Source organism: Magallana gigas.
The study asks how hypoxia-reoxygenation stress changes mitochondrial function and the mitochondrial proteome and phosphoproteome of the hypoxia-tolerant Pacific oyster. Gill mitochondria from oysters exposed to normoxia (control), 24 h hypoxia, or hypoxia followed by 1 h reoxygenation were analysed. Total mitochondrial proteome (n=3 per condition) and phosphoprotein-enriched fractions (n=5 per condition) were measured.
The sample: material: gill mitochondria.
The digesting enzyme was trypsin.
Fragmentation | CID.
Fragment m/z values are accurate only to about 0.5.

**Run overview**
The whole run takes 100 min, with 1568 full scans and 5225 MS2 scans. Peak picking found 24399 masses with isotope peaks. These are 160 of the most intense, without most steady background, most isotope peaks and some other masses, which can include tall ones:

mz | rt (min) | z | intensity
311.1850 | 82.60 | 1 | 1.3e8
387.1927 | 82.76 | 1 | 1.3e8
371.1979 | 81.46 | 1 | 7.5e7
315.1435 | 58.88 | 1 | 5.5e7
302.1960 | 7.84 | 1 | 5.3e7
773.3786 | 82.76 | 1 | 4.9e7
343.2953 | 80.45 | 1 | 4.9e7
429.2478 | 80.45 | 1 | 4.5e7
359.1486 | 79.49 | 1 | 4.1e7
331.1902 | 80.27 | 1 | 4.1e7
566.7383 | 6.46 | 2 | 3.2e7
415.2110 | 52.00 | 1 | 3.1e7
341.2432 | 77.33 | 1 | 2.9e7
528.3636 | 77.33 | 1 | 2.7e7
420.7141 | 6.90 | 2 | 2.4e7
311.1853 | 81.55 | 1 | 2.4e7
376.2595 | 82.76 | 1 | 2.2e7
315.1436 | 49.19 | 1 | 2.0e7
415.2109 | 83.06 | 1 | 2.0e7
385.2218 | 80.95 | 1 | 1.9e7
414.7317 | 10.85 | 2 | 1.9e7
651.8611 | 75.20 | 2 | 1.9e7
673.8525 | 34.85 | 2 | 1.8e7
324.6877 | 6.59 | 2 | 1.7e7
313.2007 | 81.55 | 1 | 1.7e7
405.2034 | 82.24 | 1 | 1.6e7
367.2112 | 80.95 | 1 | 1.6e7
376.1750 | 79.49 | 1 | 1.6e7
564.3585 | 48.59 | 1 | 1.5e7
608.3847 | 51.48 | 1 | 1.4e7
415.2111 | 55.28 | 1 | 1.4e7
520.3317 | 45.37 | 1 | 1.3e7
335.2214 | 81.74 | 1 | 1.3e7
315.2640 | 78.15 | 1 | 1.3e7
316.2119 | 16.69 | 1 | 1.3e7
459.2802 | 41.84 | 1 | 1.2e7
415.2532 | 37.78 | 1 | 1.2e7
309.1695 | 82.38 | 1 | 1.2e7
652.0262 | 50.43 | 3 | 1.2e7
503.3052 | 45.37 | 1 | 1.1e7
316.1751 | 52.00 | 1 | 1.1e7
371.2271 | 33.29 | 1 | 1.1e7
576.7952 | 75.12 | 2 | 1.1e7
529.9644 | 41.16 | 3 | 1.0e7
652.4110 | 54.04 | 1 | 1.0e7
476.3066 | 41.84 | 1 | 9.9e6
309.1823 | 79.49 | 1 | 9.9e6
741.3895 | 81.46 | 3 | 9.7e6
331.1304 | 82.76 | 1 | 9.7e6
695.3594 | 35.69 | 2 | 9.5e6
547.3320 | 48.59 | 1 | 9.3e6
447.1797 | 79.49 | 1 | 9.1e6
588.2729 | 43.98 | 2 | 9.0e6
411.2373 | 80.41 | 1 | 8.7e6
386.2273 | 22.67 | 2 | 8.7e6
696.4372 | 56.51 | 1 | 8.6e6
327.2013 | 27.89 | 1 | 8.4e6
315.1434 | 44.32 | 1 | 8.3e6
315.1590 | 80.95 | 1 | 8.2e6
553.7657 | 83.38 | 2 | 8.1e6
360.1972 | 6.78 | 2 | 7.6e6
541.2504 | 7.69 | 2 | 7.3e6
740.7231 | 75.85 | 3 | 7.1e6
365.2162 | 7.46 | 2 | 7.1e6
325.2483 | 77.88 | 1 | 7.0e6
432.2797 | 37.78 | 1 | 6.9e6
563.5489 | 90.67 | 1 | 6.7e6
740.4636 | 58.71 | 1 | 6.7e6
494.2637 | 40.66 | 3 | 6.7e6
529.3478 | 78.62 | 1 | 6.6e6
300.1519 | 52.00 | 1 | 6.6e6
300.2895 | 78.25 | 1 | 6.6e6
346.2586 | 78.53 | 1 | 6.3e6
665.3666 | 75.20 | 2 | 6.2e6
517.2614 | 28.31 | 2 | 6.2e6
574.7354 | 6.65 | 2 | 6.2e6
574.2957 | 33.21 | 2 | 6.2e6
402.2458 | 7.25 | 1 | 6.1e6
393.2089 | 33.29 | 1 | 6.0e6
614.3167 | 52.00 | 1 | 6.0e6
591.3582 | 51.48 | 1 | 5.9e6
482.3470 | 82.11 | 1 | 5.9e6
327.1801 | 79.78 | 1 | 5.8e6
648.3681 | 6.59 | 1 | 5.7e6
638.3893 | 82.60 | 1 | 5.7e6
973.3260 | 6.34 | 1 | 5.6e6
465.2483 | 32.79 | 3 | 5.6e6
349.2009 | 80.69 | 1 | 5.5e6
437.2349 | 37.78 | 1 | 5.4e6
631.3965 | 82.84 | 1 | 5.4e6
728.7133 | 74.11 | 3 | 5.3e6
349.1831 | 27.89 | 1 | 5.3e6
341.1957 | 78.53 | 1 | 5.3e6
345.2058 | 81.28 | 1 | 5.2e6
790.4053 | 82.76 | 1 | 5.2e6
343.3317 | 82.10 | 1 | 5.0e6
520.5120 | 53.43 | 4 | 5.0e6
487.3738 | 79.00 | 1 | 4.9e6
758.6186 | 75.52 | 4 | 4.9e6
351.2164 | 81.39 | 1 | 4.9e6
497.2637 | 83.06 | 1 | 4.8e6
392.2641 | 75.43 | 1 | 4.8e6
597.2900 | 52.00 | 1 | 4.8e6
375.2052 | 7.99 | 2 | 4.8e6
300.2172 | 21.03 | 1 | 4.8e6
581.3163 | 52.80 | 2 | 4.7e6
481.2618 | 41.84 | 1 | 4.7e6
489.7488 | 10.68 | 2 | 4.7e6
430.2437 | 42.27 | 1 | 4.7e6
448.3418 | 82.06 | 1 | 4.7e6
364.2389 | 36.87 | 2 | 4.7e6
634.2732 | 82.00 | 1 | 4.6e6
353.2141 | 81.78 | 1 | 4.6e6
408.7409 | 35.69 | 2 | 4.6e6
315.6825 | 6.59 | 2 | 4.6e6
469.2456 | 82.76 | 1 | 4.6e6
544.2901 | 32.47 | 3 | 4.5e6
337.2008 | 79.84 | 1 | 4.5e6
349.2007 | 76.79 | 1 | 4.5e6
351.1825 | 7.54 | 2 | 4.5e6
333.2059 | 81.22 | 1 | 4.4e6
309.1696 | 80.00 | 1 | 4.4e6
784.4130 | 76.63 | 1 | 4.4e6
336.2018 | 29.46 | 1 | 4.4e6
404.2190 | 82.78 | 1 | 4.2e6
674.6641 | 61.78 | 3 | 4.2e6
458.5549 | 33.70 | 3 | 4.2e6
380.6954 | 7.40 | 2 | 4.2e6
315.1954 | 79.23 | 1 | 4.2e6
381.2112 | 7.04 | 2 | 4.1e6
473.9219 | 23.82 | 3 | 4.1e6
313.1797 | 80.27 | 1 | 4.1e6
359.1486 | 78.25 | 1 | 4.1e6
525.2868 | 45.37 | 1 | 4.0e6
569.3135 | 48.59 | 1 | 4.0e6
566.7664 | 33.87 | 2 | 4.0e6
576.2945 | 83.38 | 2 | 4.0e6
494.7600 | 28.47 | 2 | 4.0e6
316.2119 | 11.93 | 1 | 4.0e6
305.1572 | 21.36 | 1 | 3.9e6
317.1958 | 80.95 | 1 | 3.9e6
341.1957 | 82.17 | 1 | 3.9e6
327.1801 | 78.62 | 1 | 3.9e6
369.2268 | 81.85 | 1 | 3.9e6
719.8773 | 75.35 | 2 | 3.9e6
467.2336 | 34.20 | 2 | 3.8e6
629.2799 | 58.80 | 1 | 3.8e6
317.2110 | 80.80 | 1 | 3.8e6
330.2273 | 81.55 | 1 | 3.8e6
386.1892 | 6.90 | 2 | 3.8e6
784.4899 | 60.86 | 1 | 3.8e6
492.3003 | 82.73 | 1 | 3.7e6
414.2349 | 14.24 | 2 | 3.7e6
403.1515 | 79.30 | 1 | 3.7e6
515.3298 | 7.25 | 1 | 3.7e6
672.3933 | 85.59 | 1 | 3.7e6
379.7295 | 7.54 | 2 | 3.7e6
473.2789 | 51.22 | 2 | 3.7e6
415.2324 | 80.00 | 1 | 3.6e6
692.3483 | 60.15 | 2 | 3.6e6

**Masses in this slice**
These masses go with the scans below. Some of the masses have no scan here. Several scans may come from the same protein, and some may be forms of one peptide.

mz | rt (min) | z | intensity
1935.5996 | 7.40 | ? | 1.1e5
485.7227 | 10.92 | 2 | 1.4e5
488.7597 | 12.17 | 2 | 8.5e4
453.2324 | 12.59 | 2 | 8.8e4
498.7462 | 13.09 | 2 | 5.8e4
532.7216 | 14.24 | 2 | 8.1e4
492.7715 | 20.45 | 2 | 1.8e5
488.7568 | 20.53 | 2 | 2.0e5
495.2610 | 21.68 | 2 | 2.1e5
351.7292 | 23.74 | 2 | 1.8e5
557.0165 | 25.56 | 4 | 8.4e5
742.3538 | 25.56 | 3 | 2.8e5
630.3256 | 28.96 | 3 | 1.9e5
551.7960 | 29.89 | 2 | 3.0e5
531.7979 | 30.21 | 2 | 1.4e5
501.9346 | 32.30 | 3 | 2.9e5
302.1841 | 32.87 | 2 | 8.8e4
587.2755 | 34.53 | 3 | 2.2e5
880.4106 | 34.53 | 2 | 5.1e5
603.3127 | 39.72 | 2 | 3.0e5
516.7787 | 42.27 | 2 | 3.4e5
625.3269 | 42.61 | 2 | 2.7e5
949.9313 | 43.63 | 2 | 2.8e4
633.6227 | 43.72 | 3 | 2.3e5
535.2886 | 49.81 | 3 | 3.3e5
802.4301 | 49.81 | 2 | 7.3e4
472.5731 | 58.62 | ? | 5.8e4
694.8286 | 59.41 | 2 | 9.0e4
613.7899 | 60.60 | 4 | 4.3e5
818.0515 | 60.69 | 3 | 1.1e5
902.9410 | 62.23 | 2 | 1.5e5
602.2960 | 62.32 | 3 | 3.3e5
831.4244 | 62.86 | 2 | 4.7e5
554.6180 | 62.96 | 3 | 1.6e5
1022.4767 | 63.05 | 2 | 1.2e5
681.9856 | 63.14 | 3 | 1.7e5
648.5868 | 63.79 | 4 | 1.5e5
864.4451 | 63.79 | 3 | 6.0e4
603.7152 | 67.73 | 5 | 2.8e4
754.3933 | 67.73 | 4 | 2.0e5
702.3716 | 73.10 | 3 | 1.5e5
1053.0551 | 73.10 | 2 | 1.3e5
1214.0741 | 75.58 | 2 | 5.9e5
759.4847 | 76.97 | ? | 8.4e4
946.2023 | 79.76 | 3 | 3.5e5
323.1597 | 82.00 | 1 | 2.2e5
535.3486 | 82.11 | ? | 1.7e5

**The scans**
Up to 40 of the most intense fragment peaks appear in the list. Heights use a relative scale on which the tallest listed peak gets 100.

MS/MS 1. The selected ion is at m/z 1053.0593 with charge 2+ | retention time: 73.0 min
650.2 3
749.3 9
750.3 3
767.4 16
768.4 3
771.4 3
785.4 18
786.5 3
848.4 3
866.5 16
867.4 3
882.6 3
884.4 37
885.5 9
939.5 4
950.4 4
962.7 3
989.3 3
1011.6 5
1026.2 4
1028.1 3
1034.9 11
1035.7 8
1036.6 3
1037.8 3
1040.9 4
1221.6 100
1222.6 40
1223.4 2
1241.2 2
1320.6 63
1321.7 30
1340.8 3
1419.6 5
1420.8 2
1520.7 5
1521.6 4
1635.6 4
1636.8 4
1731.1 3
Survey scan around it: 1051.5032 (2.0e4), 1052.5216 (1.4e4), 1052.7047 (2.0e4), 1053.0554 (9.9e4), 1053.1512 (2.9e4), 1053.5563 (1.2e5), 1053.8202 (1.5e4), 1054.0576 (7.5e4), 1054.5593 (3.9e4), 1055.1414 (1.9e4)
Candidate peptides:
1. EVAGLDTVVPLETTAAYDIK (confidence 0.90)
From: Propionyl-CoA carboxylase beta chain, mitochondrial (CGI_10018049, K1RNB5, Magallana gigas)
Peak labels:
* 767.4 = b8-H2O
* 768.4 = b8-H2O iso1
* 785.4 = b8
* 786.5 = b8 iso1
* 866.5 = b9-H2O
* 867.4 = b9-H2O iso1
* 882.6 = y8
* 884.4 = b9
* 885.5 = b9 iso1
* 1011.6 = y9
* 1221.6 = y11
* 1222.6 = y11 iso1
* 1320.6 = y12
* 1321.7 = y12 iso1
* 1419.6 = y13
* 1420.8 = y13 iso1
* 1520.7 = y14
* 1521.6 = y14 iso1
* 1635.6 = y15
* 1636.8 = y15 iso1

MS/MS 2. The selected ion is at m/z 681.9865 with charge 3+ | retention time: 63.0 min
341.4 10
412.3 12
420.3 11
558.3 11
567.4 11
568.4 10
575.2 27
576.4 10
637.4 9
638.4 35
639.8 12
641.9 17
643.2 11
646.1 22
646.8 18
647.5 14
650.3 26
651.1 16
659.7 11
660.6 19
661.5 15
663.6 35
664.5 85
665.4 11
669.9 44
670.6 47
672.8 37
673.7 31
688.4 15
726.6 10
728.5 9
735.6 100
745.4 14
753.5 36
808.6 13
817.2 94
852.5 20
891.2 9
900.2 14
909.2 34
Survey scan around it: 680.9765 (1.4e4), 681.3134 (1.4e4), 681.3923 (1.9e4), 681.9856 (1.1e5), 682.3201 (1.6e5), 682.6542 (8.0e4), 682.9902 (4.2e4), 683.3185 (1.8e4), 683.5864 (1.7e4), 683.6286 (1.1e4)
Candidate peptides:
1. NLLAYIGPGDNYDAM[Oxidation]SSAR (confidence 0.99)
From: Metabotropic glutamate receptor 2 (CGI_10007225, K1QQK5, Magallana gigas)
Peak labels:
* 412.3 = b4
* 420.3 = y4
* 558.3 = b5-NH3
* 567.4 = y5
* 575.2 = b5
* 637.4 = b12-H2O++
* 638.4 = y6
* 650.3 = y12++
* 688.4 = b6
* 735.6 = y14++
* 745.4 = b7
* 753.5 = y7
* 817.2 = y15++
* 852.5 = y16++
* 909.2 = y17++

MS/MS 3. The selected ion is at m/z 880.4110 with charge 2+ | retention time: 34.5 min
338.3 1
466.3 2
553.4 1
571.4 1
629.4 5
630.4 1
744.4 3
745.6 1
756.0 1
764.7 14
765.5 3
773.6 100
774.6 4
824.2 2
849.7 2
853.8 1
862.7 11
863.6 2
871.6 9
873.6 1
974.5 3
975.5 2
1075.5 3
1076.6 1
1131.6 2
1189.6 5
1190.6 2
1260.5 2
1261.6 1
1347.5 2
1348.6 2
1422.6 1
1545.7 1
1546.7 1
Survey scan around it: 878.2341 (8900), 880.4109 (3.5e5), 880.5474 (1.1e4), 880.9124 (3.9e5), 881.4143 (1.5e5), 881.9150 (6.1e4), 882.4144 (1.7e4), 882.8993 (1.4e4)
Candidate peptides:
1. LTPTSANTTEDYQYR (confidence 0.99)
From: Trifunctional enzyme subunit alpha, mitochondrial (CGI_10023439, K1QSX8, Magallana gigas)
Peak labels:
* 338.3 = y2
* 466.3 = y3
* 553.4 = b6-H2O
* 571.4 = b6
* 629.4 = y4
* 630.4 = y4 iso1
* 744.4 = y5
* 745.6 = y5 iso1
* 764.7 = y13-H2O++
* 773.6 = y13++
* 871.6 = precursor-H2O++
* 974.5 = y7
* 975.5 = y7 iso1
* 1075.5 = y8
* 1076.6 = y8 iso1
* 1131.6 = b11
* 1189.6 = y9
* 1190.6 = y9 iso1
* 1260.5 = y10
* 1261.6 = y10 iso1

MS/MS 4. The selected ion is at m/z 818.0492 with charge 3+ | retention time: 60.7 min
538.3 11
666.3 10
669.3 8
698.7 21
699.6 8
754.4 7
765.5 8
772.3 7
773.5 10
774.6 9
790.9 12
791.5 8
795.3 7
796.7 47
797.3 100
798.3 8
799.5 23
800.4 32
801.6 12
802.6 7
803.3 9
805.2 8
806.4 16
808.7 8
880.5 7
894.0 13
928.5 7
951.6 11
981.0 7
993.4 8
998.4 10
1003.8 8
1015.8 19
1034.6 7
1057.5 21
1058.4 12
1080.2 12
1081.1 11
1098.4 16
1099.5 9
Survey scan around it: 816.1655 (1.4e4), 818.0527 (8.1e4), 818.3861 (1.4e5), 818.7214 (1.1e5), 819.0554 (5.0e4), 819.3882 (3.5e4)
Candidate peptides:
1. M[Oxidation]GDKGYFIEPTVFADVKDEM[Oxidation]K (confidence 0.99)
From: aldehyde dehydrogenase (NAD(+)) (CGI_10012671, K1QNT7, Magallana gigas)
Peak labels:
* 538.3 = y4
* 666.3 = y5
* 698.7 = y12++
* 765.5 = y6
* 797.3 = b7-H2O
* 880.5 = y7
* 894.0 = b16++
* 928.5 = b8
* 951.6 = y8
* 1015.8 = b18++
* 1057.5 = b9
* 1058.4 = b9 iso1
* 1080.2 = b19++
* 1098.4 = y9
* 1099.5 = y9 iso1

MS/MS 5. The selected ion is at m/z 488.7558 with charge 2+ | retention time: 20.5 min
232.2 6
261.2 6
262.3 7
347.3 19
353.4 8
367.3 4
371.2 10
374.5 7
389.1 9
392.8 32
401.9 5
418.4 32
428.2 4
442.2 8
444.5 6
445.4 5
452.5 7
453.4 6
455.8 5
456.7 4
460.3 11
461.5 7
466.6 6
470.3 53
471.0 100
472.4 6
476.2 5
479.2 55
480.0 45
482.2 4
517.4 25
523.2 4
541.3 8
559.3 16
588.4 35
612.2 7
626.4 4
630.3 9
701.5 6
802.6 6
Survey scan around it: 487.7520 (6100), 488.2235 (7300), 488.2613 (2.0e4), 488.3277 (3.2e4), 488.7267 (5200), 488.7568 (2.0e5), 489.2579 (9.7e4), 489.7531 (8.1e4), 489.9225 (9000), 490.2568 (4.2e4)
Candidate peptides:
1. SSTIAVADGR (confidence 0.99)
From: Basement membrane-specific heparan sulfate proteoglycan core protein (CGI_10025660, K1R6E6, Magallana gigas)
Peak labels:
* 232.2 = y2
* 347.3 = y3
* 371.2 = b4-H2O
* 389.1 = b4
* 418.4 = y4
* 442.2 = b5-H2O
* 460.3 = b5
* 517.4 = y5
* 541.3 = b6-H2O
* 559.3 = b6
* 588.4 = y6
* 630.3 = b7
* 701.5 = y7

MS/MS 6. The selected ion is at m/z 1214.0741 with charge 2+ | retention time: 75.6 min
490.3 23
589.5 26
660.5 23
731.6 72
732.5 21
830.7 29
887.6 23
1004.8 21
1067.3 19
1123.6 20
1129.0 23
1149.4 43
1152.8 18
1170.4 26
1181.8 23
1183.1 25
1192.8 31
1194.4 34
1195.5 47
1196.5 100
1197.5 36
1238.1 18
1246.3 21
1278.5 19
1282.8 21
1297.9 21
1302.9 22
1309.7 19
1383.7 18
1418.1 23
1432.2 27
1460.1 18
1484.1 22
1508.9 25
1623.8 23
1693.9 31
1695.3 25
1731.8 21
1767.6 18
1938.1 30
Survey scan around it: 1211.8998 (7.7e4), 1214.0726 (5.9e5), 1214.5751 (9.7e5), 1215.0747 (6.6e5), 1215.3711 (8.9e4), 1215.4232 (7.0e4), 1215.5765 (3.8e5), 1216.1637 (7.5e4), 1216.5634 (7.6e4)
Candidate peptides:
1. SASEM[Oxidation]VLADDNFSTIVAAVEEGR (confidence 0.90)
From: Calcium-transporting ATPase (CGI_10022016, K1QA13, Magallana gigas)
Peak labels:
* 490.3 = y4
* 589.5 = y5
* 660.5 = y6
* 731.6 = y7
* 732.5 = y7 iso1
* 830.7 = y8
* 1149.4 = b11
* 1278.5 = b12-H2O or y12
* 1383.7 = b13
* 1693.9 = y16
* 1938.1 = b19

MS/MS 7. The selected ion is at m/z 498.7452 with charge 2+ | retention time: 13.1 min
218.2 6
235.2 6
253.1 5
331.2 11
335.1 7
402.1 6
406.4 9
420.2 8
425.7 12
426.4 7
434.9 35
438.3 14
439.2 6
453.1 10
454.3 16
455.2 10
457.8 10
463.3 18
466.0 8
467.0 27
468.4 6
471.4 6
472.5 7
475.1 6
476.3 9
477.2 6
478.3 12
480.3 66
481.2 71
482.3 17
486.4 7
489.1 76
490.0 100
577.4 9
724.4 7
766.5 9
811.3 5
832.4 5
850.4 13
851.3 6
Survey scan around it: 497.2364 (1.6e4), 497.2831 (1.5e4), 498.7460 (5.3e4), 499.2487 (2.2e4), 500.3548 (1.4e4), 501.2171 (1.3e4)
Candidate peptides:
1. AGGSM[Oxidation]VM[Oxidation]LAK (confidence 0.99)
From: fumarate hydratase (A0A8W8K252, Magallana gigas)
Peak labels:
* 218.2 = y2
* 331.2 = y3
* 402.1 = b5-H2O
* 406.4 = y7++
* 420.2 = b5
* 434.9 = y8++
* 454.3 = y9-H2O++
* 463.3 = y9++
* 478.3 = y4
* 490.0 = precursor-H2O++
* 577.4 = y5
* 724.4 = y6
* 832.4 = b9-H2O
* 850.4 = b9
* 851.3 = b9 iso1

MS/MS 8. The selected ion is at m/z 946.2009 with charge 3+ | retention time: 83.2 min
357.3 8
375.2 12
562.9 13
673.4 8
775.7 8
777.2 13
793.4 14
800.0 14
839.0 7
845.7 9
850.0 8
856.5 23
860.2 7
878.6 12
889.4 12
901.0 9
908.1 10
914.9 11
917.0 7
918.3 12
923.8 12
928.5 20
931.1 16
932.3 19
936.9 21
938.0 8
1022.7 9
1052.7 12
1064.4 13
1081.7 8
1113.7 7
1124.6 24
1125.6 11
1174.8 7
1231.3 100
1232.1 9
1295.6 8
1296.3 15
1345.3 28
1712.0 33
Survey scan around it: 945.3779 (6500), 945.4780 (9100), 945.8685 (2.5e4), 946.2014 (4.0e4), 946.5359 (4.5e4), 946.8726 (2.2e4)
Candidate peptides:
1. VVAVIGAVVDVQFDDALPQILNALEVK as its M+1 isotope (confidence 0.90)
From: ATP synthase subunit beta (A0A8W8M9U1, Magallana gigas)
Peak labels:
* 357.3 = y3-H2O
* 375.2 = y3
* 562.9 = y10++
* 673.4 = y6
* 800.0 = b16++
* 856.5 = b17++
* 923.8 = b10
* 1022.7 = b11
* 1064.4 = y19++
* 1113.7 = y20++
* 1124.6 = y10
* 1125.6 = y10 iso1
* 1174.8 = b23++
* 1231.3 = b24++
* 1295.6 = b25++
* 1345.3 = b26++
* 1712.0 = b17

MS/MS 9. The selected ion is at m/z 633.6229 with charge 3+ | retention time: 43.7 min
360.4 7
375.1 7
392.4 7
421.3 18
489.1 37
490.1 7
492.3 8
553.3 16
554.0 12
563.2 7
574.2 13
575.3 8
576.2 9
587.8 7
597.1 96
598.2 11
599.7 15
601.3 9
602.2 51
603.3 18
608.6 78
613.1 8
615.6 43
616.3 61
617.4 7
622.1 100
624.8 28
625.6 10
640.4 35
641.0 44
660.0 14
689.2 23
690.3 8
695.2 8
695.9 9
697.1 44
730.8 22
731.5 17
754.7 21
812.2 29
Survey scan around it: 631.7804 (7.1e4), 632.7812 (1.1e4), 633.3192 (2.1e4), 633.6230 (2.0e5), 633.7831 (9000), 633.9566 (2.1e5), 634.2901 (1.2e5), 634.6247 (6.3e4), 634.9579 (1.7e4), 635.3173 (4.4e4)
Candidate peptides:
1. EFDDLSSEEQRAAVM[Oxidation]R (confidence 0.99)
From: Calcium-transporting ATPase (CGI_10022016, K1QA13, Magallana gigas)
Peak labels:
* 360.4 = y6++
* 421.3 = y3
* 489.1 = y8++ or b4-H2O
* 492.3 = y4
* 553.3 = y9++
* 563.2 = y5
* 587.8 = y10-H2O++
* 597.1 = y10++
* 602.2 = b5-H2O
* 603.3 = b5-H2O iso1
* 640.4 = y11++
* 660.0 = b11-H2O++
* 689.2 = b6-H2O
* 690.3 = b6-H2O iso1
* 697.1 = y12++
* 730.8 = b13-H2O++
* 754.7 = y13++
* 812.2 = y14++

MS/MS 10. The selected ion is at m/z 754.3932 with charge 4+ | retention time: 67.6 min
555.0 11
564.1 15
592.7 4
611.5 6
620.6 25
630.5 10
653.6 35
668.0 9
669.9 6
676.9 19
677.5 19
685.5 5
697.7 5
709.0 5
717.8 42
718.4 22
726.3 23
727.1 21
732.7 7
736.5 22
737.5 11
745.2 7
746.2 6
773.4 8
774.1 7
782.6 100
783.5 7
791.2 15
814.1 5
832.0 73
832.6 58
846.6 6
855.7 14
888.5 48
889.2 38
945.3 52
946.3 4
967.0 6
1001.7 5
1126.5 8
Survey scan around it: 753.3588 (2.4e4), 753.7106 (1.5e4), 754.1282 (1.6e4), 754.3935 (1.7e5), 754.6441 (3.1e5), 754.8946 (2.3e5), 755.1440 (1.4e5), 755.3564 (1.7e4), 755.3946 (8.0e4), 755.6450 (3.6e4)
Candidate peptides:
1. IKETPDLESIILVEEPSEEM[Oxidation]KELAQK (confidence 0.90)
From: Long-chain-fatty-acid--CoA ligase (CGI_10007209, K1PUL2, Magallana gigas)
Peak labels:
* 555.0 = y14+++ or b10-H2O++
* 564.1 = b10++
* 620.6 = b11++
* 630.5 = y16+++
* 653.6 = y11++
* 676.9 = b12++
* 726.3 = b13++
* 773.4 = y13-H2O++
* 782.6 = y13++
* 791.2 = b14++
* 832.0 = y14++
* 855.7 = b15++
* 888.5 = y15++
* 945.3 = y16++
* 1001.7 = y17++
* 1126.5 = b10

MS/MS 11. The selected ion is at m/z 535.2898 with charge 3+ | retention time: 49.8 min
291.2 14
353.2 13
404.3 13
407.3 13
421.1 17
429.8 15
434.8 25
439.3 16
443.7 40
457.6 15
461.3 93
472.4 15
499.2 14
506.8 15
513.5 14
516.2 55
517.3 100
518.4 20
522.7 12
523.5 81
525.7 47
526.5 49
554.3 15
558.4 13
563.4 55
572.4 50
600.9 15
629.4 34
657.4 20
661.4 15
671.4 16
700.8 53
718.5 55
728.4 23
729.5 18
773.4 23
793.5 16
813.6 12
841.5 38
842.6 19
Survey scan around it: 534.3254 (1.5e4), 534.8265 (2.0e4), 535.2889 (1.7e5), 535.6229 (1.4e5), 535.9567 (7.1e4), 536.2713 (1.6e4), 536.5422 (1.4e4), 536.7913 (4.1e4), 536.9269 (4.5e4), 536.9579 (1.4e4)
Candidate peptides:
1. ALKDDETLGSLGLSGK (confidence 0.99)
From: very-long-chain enoyl-CoA reductase (CGI_10024580, K1QQE6, Magallana gigas)
Peak labels:
* 291.2 = y3
* 404.3 = y4
* 443.7 = b8++
* 461.3 = y5
* 472.4 = b9++
* 516.2 = b10++
* 572.4 = b11++
* 600.9 = b12++
* 657.4 = b13++
* 661.4 = y7
* 700.8 = b14++
* 718.5 = y8
* 773.4 = b7

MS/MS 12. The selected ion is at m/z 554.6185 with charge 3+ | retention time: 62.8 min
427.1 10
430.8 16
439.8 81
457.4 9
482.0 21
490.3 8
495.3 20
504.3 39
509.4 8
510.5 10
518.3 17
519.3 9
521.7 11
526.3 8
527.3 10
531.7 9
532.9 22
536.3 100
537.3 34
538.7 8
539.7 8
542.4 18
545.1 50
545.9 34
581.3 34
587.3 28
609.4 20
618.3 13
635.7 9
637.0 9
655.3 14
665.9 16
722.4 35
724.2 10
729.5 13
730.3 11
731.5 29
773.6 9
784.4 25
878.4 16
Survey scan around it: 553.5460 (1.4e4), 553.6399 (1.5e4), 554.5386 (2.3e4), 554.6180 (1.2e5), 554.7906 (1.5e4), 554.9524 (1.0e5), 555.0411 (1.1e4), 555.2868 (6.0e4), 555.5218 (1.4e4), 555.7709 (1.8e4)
Candidate peptides:
1. SILIDLEPGTM[Oxidation]DSVR (confidence 0.90)
From: a variant or close relative of Tubulin beta chain (CGI_10012330, K1R7V7, Magallana gigas)
Peak labels:
* 427.1 = b4
* 439.8 = y8++
* 504.3 = y9++
* 542.4 = b5
* 618.3 = y11++
* 655.3 = b6
* 724.2 = y6
* 731.5 = y13++
* 784.4 = b7
* 878.4 = y8

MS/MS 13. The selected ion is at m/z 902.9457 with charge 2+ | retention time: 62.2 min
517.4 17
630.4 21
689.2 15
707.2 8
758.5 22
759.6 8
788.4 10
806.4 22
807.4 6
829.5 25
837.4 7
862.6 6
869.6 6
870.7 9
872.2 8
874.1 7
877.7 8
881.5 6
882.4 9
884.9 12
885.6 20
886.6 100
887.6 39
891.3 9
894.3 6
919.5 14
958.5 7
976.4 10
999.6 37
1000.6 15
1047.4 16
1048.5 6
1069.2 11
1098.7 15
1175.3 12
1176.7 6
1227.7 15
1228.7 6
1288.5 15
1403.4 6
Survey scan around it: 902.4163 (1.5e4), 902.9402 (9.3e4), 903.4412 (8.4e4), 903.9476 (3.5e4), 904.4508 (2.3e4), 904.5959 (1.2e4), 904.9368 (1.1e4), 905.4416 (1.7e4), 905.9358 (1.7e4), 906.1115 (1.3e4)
Candidate peptides:
1. SM[Oxidation]EDVEVIGAQIDNLR (confidence 0.90)
From: long-chain-fatty-acid--CoA ligase (A0A8W8IL50, Magallana gigas)
Peak labels:
* 517.4 = y4
* 630.4 = y5
* 689.2 = b6-H2O
* 707.2 = b6
* 758.5 = y6
* 759.6 = y6 iso1
* 788.4 = b7-H2O
* 806.4 = b7
* 807.4 = b7 iso1
* 829.5 = y7
* 869.6 = y8-NH3
* 886.6 = y8
* 887.6 = y8 iso1
* 919.5 = b8
* 958.5 = b9-H2O
* 976.4 = b9
* 999.6 = y9
* 1000.6 = y9 iso1
* 1047.4 = b10
* 1048.5 = b10 iso1
* 1098.7 = y10
* 1227.7 = y11
* 1228.7 = y11 iso1

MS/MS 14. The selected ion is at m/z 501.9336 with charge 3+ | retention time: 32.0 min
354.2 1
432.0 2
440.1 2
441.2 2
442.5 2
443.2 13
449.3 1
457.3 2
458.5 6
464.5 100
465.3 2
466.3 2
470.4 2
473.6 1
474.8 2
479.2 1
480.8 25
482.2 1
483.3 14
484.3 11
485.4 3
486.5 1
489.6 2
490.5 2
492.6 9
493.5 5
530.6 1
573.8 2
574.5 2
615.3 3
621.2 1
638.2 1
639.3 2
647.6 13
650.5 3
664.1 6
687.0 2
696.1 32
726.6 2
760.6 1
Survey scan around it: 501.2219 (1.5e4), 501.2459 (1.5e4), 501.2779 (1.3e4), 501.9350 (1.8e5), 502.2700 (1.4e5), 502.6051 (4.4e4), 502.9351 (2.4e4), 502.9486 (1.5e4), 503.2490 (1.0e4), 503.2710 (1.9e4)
Candidate peptides:
1. IPM[Oxidation]SPAIKNEIM[Oxidation]K (confidence 0.99)
From: Calcium-transporting ATPase (CGI_10022016, K1QA13, Magallana gigas)
Peak labels:
* 464.5 = y12+++
* 573.8 = y10++
* 647.6 = y11++
* 650.5 = y5
* 696.1 = y12++

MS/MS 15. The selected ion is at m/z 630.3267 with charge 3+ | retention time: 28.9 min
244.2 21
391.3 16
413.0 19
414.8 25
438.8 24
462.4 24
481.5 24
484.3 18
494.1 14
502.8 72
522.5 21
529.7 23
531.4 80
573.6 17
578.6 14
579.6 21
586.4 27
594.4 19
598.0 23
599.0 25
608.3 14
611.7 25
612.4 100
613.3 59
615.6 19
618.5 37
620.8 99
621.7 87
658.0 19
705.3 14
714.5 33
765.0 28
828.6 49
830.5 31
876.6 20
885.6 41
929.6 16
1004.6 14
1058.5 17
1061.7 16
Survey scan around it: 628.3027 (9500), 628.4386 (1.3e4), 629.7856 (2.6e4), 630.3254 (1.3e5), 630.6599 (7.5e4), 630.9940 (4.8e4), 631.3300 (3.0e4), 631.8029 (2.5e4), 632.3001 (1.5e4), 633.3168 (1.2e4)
Candidate peptides:
1. RGPP[Oxidation]GPP[Oxidation]GQQGPVGLTGER (confidence 0.60)
2. RGPP[Oxidation]GP[Oxidation]PGQQGPVGLTGER (confidence 0.05)
From: Collagen alpha-2(I) chain (A0A8W8NCS6, Magallana gigas), if the peptide is right
Peak labels for the leading candidate:
* 414.8 = y8++
* 438.8 = b9++
* 462.4 = y4
* 481.5 = b5
* 494.1 = b10-H2O++
* 502.8 = b10++
* 522.5 = b11-H2O++
* 531.4 = b11++
* 578.6 = b6
* 658.0 = b14++
* 714.5 = b15++
* 765.0 = b16++
* 828.6 = y8
* 876.6 = b9
* 885.6 = y9
* 1004.6 = b10
* 1061.7 = b11

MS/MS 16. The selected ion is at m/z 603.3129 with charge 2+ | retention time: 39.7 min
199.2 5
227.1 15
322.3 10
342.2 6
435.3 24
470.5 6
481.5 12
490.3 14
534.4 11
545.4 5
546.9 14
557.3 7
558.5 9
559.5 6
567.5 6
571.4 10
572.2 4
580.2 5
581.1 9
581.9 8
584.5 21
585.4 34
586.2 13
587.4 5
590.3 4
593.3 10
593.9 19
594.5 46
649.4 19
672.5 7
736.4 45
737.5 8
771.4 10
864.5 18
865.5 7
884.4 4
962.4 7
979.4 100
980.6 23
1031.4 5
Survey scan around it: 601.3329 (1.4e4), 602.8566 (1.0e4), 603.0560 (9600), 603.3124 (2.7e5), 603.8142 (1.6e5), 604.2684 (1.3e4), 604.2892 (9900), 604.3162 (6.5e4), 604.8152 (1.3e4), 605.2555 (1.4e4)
Candidate peptides:
1. ILDQSDVIM[Oxidation]R (confidence 0.99)
From: Basement membrane-specific heparan sulfate proteoglycan core protein (CGI_10025660, K1R6E6, Magallana gigas)
Peak labels:
* 199.2 = a2
* 227.1 = b2
* 322.3 = y2
* 342.2 = b3
* 435.3 = y3
* 470.5 = b4
* 481.5 = y8-H2O++
* 490.3 = y8++
* 534.4 = y4
* 546.9 = y9++
* 557.3 = b5
* 594.5 = precursor-H2O++
* 649.4 = y5
* 672.5 = b6
* 736.4 = y6
* 737.5 = y6 iso1
* 771.4 = b7
* 864.5 = y7
* 865.5 = y7 iso1
* 884.4 = b8
* 962.4 = y8-NH3
* 979.4 = y8
* 980.6 = y8 iso1

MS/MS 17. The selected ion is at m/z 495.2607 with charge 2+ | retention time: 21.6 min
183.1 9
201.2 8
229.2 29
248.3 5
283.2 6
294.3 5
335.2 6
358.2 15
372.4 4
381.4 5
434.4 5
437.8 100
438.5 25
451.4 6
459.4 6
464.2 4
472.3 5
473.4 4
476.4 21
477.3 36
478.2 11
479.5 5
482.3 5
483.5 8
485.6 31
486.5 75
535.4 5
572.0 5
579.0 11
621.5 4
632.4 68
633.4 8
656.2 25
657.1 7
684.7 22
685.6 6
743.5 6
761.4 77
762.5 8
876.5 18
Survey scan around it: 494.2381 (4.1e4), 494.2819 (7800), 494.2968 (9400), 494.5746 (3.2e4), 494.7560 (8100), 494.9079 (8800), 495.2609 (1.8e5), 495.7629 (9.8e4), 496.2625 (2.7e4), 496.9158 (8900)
Candidate peptides:
1. IDEPTSVTK (confidence 0.95)
From: Basement membrane-specific heparan sulfate proteoglycan core protein (CGI_10025660, K1R6E6, Magallana gigas)
Peak labels:
* 201.2 = a2
* 229.2 = b2
* 248.3 = y2
* 358.2 = b3
* 381.4 = y7++
* 434.4 = y4
* 486.5 = precursor-H2O++
* 535.4 = y5
* 632.4 = y6
* 633.4 = y6 iso1
* 743.5 = y7-H2O
* 761.4 = y7
* 762.5 = y7 iso1
* 876.5 = y8

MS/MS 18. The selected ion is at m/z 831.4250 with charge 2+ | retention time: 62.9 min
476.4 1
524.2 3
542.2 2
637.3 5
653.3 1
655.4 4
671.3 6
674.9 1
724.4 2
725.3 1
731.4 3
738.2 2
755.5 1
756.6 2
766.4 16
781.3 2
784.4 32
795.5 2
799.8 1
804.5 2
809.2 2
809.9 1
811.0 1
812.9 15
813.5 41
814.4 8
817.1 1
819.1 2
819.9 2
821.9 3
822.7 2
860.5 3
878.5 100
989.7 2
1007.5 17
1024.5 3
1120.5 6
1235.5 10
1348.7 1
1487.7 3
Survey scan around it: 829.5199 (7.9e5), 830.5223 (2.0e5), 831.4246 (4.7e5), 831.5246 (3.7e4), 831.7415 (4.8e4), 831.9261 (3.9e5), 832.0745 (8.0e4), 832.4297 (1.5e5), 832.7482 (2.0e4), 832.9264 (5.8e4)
The same neutral mass as scan 12, at another charge and at about the same time. Recurring here: scan 12's b6, b7, y8 and y13++.
Candidate peptides:
1. SILIDLEPGTM[Oxidation]DSVR (confidence 0.99)
From: a variant or close relative of Tubulin beta chain (CGI_10012330, K1R7V7, Magallana gigas)
Peak labels:
* 524.2 = b5-H2O
* 637.3 = b6-H2O
* 655.4 = b6
* 731.4 = y13++
* 766.4 = b7-H2O
* 781.3 = y7
* 784.4 = b7
* 860.5 = y8-H2O
* 878.5 = y8
* 1007.5 = y9
* 1120.5 = y10
* 1235.5 = y11
* 1487.7 = b14

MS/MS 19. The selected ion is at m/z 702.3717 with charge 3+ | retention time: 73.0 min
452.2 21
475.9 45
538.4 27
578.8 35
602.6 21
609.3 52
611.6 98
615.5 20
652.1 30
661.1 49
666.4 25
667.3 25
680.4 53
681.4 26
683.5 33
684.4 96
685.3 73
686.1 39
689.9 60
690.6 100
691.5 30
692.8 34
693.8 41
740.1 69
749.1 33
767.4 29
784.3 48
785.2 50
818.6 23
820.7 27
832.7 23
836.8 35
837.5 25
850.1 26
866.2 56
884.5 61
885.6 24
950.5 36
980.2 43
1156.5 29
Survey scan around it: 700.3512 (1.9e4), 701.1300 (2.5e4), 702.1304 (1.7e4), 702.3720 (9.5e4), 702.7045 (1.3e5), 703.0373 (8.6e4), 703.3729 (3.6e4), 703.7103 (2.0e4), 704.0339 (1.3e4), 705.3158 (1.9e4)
Candidate peptides:
1. EVAGLDTVVPLETTAAYDIK (confidence 0.90)
From: Propionyl-CoA carboxylase beta chain, mitochondrial (CGI_10018049, K1RNB5, Magallana gigas)
Peak labels:
* 452.2 = b5-H2O
* 538.4 = y4
* 609.3 = y5
* 611.6 = y11++
* 661.1 = y12++
* 680.4 = y6
* 681.4 = y6 iso1
* 740.1 = b15-H2O++
* 749.1 = b15++
* 767.4 = b8-H2O
* 784.3 = b16++
* 818.6 = y15++
* 866.2 = b17++
* 884.5 = b9
* 885.6 = b9 iso1
* 980.2 = b19++

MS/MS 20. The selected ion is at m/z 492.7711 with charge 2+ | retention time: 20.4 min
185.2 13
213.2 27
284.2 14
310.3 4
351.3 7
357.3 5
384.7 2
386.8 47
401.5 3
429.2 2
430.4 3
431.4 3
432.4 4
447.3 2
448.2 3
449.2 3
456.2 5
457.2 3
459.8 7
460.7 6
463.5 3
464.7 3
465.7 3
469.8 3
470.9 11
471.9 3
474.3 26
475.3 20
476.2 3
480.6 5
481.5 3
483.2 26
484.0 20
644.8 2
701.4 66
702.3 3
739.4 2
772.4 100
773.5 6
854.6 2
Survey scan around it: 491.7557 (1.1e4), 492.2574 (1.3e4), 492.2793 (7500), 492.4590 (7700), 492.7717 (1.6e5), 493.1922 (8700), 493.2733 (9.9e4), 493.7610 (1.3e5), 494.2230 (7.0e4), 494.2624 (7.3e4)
Candidate peptides:
1. LVAPAEEAGK (confidence 0.60)
From: Vacuolar protein sorting-associated protein 13A (A0A8W8NVU0, Magallana gigas), if the peptide is right
Peak labels:
* 185.2 = a2
* 213.2 = b2
* 284.2 = b3
* 351.3 = y7++
* 386.8 = y8++
* 701.4 = y7
* 702.3 = y7 iso1
* 772.4 = y8
* 773.5 = y8 iso1

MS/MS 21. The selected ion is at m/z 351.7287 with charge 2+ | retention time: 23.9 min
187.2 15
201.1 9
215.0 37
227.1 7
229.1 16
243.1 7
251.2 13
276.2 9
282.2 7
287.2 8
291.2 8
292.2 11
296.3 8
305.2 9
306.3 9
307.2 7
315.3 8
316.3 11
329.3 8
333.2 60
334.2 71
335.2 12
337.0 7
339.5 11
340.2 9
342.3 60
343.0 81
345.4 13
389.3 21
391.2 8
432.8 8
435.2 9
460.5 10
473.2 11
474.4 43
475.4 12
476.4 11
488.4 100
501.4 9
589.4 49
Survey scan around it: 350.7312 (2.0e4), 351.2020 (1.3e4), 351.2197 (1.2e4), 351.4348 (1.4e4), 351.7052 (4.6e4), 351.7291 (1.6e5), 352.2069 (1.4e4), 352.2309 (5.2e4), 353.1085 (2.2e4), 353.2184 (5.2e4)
Candidate peptides: unknown

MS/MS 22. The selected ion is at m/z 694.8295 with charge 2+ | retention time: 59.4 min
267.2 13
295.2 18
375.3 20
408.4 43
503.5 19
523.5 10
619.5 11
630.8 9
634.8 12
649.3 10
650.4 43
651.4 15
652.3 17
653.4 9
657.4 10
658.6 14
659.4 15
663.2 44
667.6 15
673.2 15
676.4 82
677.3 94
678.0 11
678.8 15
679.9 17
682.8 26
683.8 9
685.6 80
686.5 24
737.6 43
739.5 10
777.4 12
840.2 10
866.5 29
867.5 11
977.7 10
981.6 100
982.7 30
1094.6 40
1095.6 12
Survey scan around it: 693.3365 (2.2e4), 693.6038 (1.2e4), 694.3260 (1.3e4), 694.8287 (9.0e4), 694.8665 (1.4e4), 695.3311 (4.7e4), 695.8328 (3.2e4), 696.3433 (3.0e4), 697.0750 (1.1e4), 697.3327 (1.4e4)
Candidate peptides:
1. M[Oxidation]FIDESFQSLR (confidence 0.99)
From: Dynein heavy chain 10, axonemal (CGI_10024887, K1R5R4, Magallana gigas)
Peak labels:
* 267.2 = a2
* 295.2 = b2
* 375.3 = y3
* 408.4 = b3
* 503.5 = y4
* 650.4 = y5
* 651.4 = y5 iso1
* 652.3 = b5
* 653.4 = b5 iso1
* 685.6 = precursor-H2O++
* 737.6 = y6
* 739.5 = b6
* 866.5 = y7
* 867.5 = y7 iso1
* 981.6 = y8
* 982.7 = y8 iso1
* 1094.6 = y9
* 1095.6 = y9 iso1

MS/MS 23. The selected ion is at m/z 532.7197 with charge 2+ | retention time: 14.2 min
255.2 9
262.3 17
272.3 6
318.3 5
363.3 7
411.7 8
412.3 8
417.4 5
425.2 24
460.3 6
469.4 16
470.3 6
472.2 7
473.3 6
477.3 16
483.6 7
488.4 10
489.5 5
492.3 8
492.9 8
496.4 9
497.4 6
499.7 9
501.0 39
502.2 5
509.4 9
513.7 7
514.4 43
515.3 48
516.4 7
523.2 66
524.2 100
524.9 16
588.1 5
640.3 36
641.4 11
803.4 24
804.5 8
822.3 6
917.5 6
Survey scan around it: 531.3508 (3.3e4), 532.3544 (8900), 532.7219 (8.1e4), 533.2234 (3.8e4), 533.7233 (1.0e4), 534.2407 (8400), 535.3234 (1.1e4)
Candidate peptides:
1. M[Oxidation]NYYNTDK (confidence 0.99)
From: Calcium-transporting ATPase (CGI_10022016, K1QA13, Magallana gigas)
Peak labels:
* 262.3 = y2 or b2
* 363.3 = y3
* 425.2 = b3
* 460.3 = y4-NH3
* 477.3 = y4
* 524.2 = precursor-H2O++
* 640.3 = y5
* 641.4 = y5 iso1
* 803.4 = y6 or b6
* 917.5 = y7

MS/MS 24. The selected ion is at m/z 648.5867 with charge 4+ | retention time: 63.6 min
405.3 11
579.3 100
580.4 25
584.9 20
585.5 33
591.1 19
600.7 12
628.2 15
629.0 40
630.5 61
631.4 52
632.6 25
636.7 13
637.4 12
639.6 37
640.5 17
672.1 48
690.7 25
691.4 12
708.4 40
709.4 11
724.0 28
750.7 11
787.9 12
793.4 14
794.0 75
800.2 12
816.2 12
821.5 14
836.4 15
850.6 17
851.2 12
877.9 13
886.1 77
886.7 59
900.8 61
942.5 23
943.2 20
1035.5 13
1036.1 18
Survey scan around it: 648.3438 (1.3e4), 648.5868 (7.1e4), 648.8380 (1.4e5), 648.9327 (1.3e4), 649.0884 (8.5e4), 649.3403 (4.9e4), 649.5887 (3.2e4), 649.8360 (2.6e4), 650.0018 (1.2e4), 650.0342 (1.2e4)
Candidate peptides:
1. NVPELKFEDKAVEVTALEGVEM[Oxidation]K (confidence 0.99)
From: ATP synthase-coupling factor 6, mitochondrial (A0A8W8L2N3, Magallana gigas)
Peak labels:
* 579.3 = y5
* 580.4 = y5 iso1
* 591.1 = b16+++
* 629.0 = b17+++
* 636.7 = b11++
* 708.4 = y6
* 709.4 = y6 iso1
* 724.0 = b20+++
* 750.7 = b13++
* 800.2 = b14++
* 821.5 = y7
* 850.6 = b15++
* 886.1 = b16++
* 942.5 = b17++
* 1035.5 = b19++

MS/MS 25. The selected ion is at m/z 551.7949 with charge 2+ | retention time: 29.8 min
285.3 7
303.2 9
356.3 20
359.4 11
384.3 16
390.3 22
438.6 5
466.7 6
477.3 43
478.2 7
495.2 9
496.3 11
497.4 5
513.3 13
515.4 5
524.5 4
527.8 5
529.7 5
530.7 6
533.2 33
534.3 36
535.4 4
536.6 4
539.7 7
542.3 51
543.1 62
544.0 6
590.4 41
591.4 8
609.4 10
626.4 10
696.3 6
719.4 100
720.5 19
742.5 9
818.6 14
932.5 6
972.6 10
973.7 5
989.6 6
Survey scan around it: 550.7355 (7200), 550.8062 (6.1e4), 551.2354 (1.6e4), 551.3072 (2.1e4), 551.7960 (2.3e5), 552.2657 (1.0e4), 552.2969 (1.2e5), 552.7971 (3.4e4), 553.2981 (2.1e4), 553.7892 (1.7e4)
Candidate peptides:
1. IGNVELSSGAR (confidence 0.99)
From: Basement membrane-specific heparan sulfate proteoglycan core protein (CGI_10025660, K1R6E6, Magallana gigas)
Peak labels:
* 303.2 = y3
* 356.3 = a4
* 384.3 = b4
* 390.3 = y4
* 466.7 = y9++
* 477.3 = y5
* 478.2 = y5 iso1
* 495.2 = y10++ or b5-H2O
* 496.3 = b5-NH3
* 497.4 = b5-NH3 iso1
* 513.3 = b5
* 543.1 = precursor-H2O++
* 590.4 = y6
* 591.4 = y6 iso1
* 609.4 = b6-NH3
* 626.4 = b6
* 719.4 = y7
* 720.5 = y7 iso1
* 818.6 = y8
* 932.5 = y9
* 972.6 = y10-NH3
* 973.7 = y10-NH3 iso1
* 989.6 = y10

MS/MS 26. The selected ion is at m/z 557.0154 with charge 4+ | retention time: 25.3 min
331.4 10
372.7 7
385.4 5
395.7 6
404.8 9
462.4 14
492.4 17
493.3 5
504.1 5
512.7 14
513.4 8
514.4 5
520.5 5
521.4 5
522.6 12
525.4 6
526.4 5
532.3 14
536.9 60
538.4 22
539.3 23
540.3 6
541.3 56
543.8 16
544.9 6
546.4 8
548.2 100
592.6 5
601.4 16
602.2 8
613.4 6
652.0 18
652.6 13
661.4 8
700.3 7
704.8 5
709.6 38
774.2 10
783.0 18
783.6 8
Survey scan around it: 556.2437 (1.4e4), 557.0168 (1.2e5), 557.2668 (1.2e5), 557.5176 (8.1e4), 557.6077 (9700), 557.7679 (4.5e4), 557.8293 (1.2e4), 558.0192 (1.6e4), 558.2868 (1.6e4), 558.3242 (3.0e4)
Candidate peptides:
1. IRDEM[Oxidation]M[Oxidation]DTETEKTPLQQK (confidence 0.99)
From: Calcium-transporting ATPase (CGI_10022016, K1QA13, Magallana gigas)
Peak labels:
* 331.4 = b5++
* 404.8 = b6++
* 462.4 = b7++
* 512.7 = b8++
* 522.6 = y13+++
* 536.9 = y9++
* 538.4 = b13+++
* 601.4 = y10++
* 613.4 = y5
* 652.0 = y11++
* 661.4 = b5
* 709.6 = y12++
* 783.0 = y13++

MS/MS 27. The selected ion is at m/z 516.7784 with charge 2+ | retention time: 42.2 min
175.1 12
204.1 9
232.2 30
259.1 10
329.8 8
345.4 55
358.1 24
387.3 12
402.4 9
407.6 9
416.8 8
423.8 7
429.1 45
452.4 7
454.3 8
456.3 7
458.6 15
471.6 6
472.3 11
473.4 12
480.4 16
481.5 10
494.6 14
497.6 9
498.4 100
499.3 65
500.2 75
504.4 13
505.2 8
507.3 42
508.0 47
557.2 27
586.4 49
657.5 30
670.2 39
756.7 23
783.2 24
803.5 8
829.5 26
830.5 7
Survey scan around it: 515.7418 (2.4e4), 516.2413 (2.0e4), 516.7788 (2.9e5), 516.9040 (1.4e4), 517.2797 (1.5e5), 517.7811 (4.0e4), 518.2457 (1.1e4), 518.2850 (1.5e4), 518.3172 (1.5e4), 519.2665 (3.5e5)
Candidate peptides:
1. EM[Oxidation]VAAGLLGR (confidence 0.99)
From: Trifunctional enzyme subunit alpha, mitochondrial (CGI_10023439, K1QSX8, Magallana gigas)
Peak labels:
* 175.1 = y1
* 232.2 = y2
* 259.1 = b2-H2O
* 345.4 = y3
* 358.1 = b3-H2O
* 429.1 = b4-H2O
* 452.4 = y9++
* 458.6 = y4
* 500.2 = b5-H2O
* 508.0 = precursor-H2O++
* 586.4 = y6
* 657.5 = y7
* 756.7 = y8

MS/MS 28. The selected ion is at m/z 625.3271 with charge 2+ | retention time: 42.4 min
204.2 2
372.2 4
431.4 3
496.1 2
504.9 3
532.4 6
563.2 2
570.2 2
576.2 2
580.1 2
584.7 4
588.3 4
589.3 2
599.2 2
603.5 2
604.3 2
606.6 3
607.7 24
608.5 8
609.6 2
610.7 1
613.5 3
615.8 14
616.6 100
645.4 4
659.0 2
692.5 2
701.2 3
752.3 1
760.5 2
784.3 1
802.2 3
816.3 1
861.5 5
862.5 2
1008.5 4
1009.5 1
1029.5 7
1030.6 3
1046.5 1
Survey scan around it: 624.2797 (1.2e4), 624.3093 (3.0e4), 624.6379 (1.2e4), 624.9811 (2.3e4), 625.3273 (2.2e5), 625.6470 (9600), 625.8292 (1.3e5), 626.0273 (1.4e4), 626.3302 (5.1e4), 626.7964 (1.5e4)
Candidate peptides:
1. QIM[Oxidation]TDLTNIGK (confidence 0.99)
From: Long-chain-fatty-acid--CoA ligase (CGI_10007209, K1PUL2, Magallana gigas)
Peak labels:
* 204.2 = y2
* 372.2 = b3-NH3
* 504.9 = y9++
* 532.4 = y5
* 588.3 = b5-NH3
* 589.3 = b5-NH3 iso1
* 616.6 = precursor-H2O++
* 645.4 = y6
* 760.5 = y7
* 861.5 = y8
* 862.5 = y8 iso1
* 1008.5 = y9
* 1009.5 = y9 iso1
* 1029.5 = b9-NH3
* 1030.6 = b9-NH3 iso1

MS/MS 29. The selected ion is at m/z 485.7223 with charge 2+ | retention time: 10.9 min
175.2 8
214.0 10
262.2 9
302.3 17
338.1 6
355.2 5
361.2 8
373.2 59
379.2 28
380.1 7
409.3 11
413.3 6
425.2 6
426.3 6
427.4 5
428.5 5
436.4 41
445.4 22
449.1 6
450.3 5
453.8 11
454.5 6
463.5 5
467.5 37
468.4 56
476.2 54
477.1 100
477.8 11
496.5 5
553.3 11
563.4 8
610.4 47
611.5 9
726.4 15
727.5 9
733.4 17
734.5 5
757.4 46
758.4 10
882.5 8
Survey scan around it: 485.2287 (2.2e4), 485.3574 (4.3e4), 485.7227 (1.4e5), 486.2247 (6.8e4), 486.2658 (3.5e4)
Candidate peptides:
1. VNM[Oxidation]GGSFSR (confidence 0.99)
From: long-chain-fatty-acid--CoA ligase (A0A8W8IL50, Magallana gigas)
Peak labels:
* 175.2 = y1
* 214.0 = b2
* 262.2 = y2
* 361.2 = b3
* 379.2 = y7++
* 409.3 = y3
* 436.4 = y8++
* 477.1 = precursor-H2O++
* 553.3 = y5
* 610.4 = y6
* 611.5 = y6 iso1
* 757.4 = y7
* 758.4 = y7 iso1

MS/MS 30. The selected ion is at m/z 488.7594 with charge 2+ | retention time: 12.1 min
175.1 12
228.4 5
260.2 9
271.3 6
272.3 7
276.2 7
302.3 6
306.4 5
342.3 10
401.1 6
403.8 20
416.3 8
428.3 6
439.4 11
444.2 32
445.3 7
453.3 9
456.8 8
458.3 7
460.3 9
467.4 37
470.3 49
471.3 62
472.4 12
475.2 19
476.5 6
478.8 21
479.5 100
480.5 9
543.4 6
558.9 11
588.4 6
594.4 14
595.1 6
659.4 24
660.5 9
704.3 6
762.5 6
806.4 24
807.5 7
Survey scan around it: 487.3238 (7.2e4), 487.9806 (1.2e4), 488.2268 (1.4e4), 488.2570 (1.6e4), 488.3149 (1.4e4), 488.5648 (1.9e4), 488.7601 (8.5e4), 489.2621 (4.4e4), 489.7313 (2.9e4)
Candidate peptides:
1. VAM[Oxidation]AQLAEK (confidence 0.99)
From: Vacuolar protein sorting-associated protein 13A (A0A8W8NVU0, Magallana gigas)
Peak labels:
* 276.2 = y2
* 403.8 = y7++
* 439.4 = y8++
* 460.3 = y4
* 479.5 = precursor-H2O++
* 588.4 = y5
* 659.4 = y6
* 660.5 = y6 iso1
* 806.4 = y7
* 807.5 = y7 iso1

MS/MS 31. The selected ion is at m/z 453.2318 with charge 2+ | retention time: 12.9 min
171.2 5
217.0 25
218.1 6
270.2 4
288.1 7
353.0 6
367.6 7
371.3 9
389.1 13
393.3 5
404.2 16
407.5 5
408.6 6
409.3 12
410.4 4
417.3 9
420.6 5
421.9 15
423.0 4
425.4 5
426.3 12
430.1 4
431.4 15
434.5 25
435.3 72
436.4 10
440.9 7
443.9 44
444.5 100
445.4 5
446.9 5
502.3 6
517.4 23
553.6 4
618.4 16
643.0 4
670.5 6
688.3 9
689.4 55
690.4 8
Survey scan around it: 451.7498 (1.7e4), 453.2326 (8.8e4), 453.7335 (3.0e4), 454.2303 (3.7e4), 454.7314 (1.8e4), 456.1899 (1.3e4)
Candidate peptides:
1. TDATLADAK (confidence 0.99)
From: Metabotropic glutamate receptor 3 (CGI_10001665, K1RWX7, Magallana gigas)
Peak labels:
* 217.0 = b2
* 218.1 = y2
* 270.2 = b3-H2O
* 288.1 = b3
* 389.1 = b4
* 404.2 = y4
* 444.5 = precursor-H2O++
* 502.3 = b5
* 517.4 = y5
* 618.4 = y6
* 688.3 = b7
* 689.4 = y7
* 690.4 = y7 iso1

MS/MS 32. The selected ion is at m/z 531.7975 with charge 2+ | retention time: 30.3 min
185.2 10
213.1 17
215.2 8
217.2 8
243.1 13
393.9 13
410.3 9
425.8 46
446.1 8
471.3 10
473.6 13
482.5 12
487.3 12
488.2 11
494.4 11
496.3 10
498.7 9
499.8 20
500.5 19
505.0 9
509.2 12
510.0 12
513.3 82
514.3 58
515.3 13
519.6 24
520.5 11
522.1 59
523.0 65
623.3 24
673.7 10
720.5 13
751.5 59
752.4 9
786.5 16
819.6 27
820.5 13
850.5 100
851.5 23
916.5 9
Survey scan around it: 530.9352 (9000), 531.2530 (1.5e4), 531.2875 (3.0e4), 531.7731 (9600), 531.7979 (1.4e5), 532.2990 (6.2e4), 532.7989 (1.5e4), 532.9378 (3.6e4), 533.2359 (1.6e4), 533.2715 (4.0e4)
Candidate peptides:
1. VLVQEM[Oxidation]SLK (confidence 0.99)
From: Vacuolar protein sorting-associated protein 13A (A0A8W8NVU0, Magallana gigas)
Peak labels:
* 185.2 = a2
* 213.1 = b2
* 243.1 = y2-NH3
* 425.8 = y7++
* 482.5 = y8++
* 494.4 = y4
* 523.0 = precursor-H2O++
* 623.3 = y5
* 751.5 = y6
* 752.4 = y6 iso1
* 786.5 = b7-NH3
* 850.5 = y7
* 851.5 = y7 iso1
* 916.5 = b8

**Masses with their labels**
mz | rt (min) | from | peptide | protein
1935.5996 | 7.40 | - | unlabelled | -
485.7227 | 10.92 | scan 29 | VNM[Oxidation]GGSFSR | long-chain-fatty-acid--CoA ligase (A0A8W8IL50)
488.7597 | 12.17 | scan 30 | VAM[Oxidation]AQLAEK | Vacuolar protein sorting-associated protein 13A (A0A8W8NVU0)
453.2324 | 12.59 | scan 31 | TDATLADAK | Metabotropic glutamate receptor 3 (K1RWX7)
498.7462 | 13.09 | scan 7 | AGGSM[Oxidation]VM[Oxidation]LAK | fumarate hydratase (A0A8W8K252)
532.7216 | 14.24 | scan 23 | M[Oxidation]NYYNTDK | Calcium-transporting ATPase (K1QA13)
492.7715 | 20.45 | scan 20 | LVAPAEEAGK (uncertain) | Vacuolar protein sorting-associated protein 13A (A0A8W8NVU0), if the peptide is right
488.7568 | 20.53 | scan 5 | SSTIAVADGR | Basement membrane-specific heparan sulfate proteoglycan core protein (K1R6E6)
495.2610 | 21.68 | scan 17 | IDEPTSVTK | Basement membrane-specific heparan sulfate proteoglycan core protein (K1R6E6)
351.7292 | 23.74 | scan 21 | unlabelled | -
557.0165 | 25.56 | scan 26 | IRDEM[Oxidation]M[Oxidation]DTETEKTPLQQK | Calcium-transporting ATPase (K1QA13)
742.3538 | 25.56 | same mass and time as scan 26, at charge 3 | IRDEM[Oxidation]M[Oxidation]DTETEKTPLQQK | Calcium-transporting ATPase (K1QA13)
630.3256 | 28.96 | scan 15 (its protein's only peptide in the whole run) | RGPP[Oxidation]GPP[Oxidation]GQQGPVGLTGER (uncertain) | Collagen alpha-2(I) chain (A0A8W8NCS6), if the peptide is right (rests on one peptide)
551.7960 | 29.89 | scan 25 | IGNVELSSGAR | Basement membrane-specific heparan sulfate proteoglycan core protein (K1R6E6)
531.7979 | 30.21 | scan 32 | VLVQEM[Oxidation]SLK | Vacuolar protein sorting-associated protein 13A (A0A8W8NVU0)
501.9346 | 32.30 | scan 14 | IPM[Oxidation]SPAIKNEIM[Oxidation]K | Calcium-transporting ATPase (K1QA13)
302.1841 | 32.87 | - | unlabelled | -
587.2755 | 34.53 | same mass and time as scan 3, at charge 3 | LTPTSANTTEDYQYR | Trifunctional enzyme subunit alpha, mitochondrial (K1QSX8)
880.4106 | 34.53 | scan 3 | LTPTSANTTEDYQYR | Trifunctional enzyme subunit alpha, mitochondrial (K1QSX8)
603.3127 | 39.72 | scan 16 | ILDQSDVIM[Oxidation]R | Basement membrane-specific heparan sulfate proteoglycan core protein (K1R6E6)
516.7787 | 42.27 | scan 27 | EM[Oxidation]VAAGLLGR | Trifunctional enzyme subunit alpha, mitochondrial (K1QSX8)
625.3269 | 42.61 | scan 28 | QIM[Oxidation]TDLTNIGK | Long-chain-fatty-acid--CoA ligase (K1PUL2)
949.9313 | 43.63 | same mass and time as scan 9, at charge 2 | EFDDLSSEEQRAAVM[Oxidation]R | Calcium-transporting ATPase (K1QA13)
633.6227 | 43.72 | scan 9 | EFDDLSSEEQRAAVM[Oxidation]R | Calcium-transporting ATPase (K1QA13)
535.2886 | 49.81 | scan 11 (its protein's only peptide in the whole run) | ALKDDETLGSLGLSGK | very-long-chain enoyl-CoA reductase (K1QQE6) (rests on one peptide)
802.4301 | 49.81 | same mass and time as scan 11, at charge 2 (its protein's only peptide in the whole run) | ALKDDETLGSLGLSGK | very-long-chain enoyl-CoA reductase (K1QQE6) (rests on one peptide)
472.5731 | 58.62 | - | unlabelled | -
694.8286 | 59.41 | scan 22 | M[Oxidation]FIDESFQSLR | Dynein heavy chain 10, axonemal (K1R5R4)
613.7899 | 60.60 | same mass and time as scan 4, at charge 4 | M[Oxidation]GDKGYFIEPTVFADVKDEM[Oxidation]K | aldehyde dehydrogenase (NAD(+)) (K1QNT7)
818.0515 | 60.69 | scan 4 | M[Oxidation]GDKGYFIEPTVFADVKDEM[Oxidation]K | aldehyde dehydrogenase (NAD(+)) (K1QNT7)
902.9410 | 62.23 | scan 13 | SM[Oxidation]EDVEVIGAQIDNLR | long-chain-fatty-acid--CoA ligase (A0A8W8IL50)
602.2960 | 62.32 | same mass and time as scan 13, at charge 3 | SM[Oxidation]EDVEVIGAQIDNLR | long-chain-fatty-acid--CoA ligase (A0A8W8IL50)
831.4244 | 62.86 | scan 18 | SILIDLEPGTM[Oxidation]DSVR | a variant or close relative of Tubulin beta chain (K1R7V7)
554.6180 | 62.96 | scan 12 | SILIDLEPGTM[Oxidation]DSVR | a variant or close relative of Tubulin beta chain (K1R7V7)
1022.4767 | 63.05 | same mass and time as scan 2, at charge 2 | NLLAYIGPGDNYDAM[Oxidation]SSAR | Metabotropic glutamate receptor 2 (K1QQK5)
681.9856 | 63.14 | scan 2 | NLLAYIGPGDNYDAM[Oxidation]SSAR | Metabotropic glutamate receptor 2 (K1QQK5)
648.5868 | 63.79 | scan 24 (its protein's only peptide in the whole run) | NVPELKFEDKAVEVTALEGVEM[Oxidation]K | ATP synthase-coupling factor 6, mitochondrial (A0A8W8L2N3) (rests on one peptide)
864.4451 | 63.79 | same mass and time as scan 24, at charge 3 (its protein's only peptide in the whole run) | NVPELKFEDKAVEVTALEGVEM[Oxidation]K | ATP synthase-coupling factor 6, mitochondrial (A0A8W8L2N3) (rests on one peptide)
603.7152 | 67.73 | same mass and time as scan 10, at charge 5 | IKETPDLESIILVEEPSEEM[Oxidation]KELAQK | Long-chain-fatty-acid--CoA ligase (K1PUL2)
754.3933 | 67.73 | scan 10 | IKETPDLESIILVEEPSEEM[Oxidation]KELAQK | Long-chain-fatty-acid--CoA ligase (K1PUL2)
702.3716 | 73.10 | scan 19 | EVAGLDTVVPLETTAAYDIK | Propionyl-CoA carboxylase beta chain, mitochondrial (K1RNB5)
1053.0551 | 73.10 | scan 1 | EVAGLDTVVPLETTAAYDIK | Propionyl-CoA carboxylase beta chain, mitochondrial (K1RNB5)
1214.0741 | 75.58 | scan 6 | SASEM[Oxidation]VLADDNFSTIVAAVEEGR | Calcium-transporting ATPase (K1QA13)
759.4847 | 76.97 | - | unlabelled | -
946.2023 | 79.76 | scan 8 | VVAVIGAVVDVQFDDALPQILNALEVK as its M+1 isotope | ATP synthase subunit beta (A0A8W8M9U1)
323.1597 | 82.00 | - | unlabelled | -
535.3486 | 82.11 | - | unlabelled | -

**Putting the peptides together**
- Scans 3 and 27: 2 peptides of Trifunctional enzyme subunit alpha, mitochondrial (CGI_10023439, K1QSX8, Magallana gigas). These scans cover residues 1997-2006 and 2040-2054 of its 2143 residues.
- Scans 5, 16, 17 and 25: 4 peptides of Basement membrane-specific heparan sulfate proteoglycan core protein (CGI_10025660, K1R6E6, Magallana gigas). These scans cover residues 1538-1547, 1557-1566, 1625-1635 and 2714-2722 of its 4465 residues.
- Scans 6, 9, 14, 23 and 26: 5 peptides of Calcium-transporting ATPase (CGI_10022016, K1QA13, Magallana gigas). These scans cover residues 214-231, 434-441, 516-528, 638-653 and 710-732 of its 1002 residues.
- Scans 10 and 28: 2 peptides of Long-chain-fatty-acid--CoA ligase (CGI_10007209, K1PUL2, Magallana gigas). These scans cover residues 306-331 and 728-738 of its 865 residues.
- Scans 13 and 29: 2 peptides of long-chain-fatty-acid--CoA ligase (A0A8W8IL50, Magallana gigas). These scans cover residues 209-224 and 352-360 of its 672 residues.
- Scans 30 and 32: 2 peptides of Vacuolar protein sorting-associated protein 13A (A0A8W8NVU0, Magallana gigas). These scans cover residues 1197-1205 and 2764-2772 of its 3240 residues. Scan 20 may belong here too.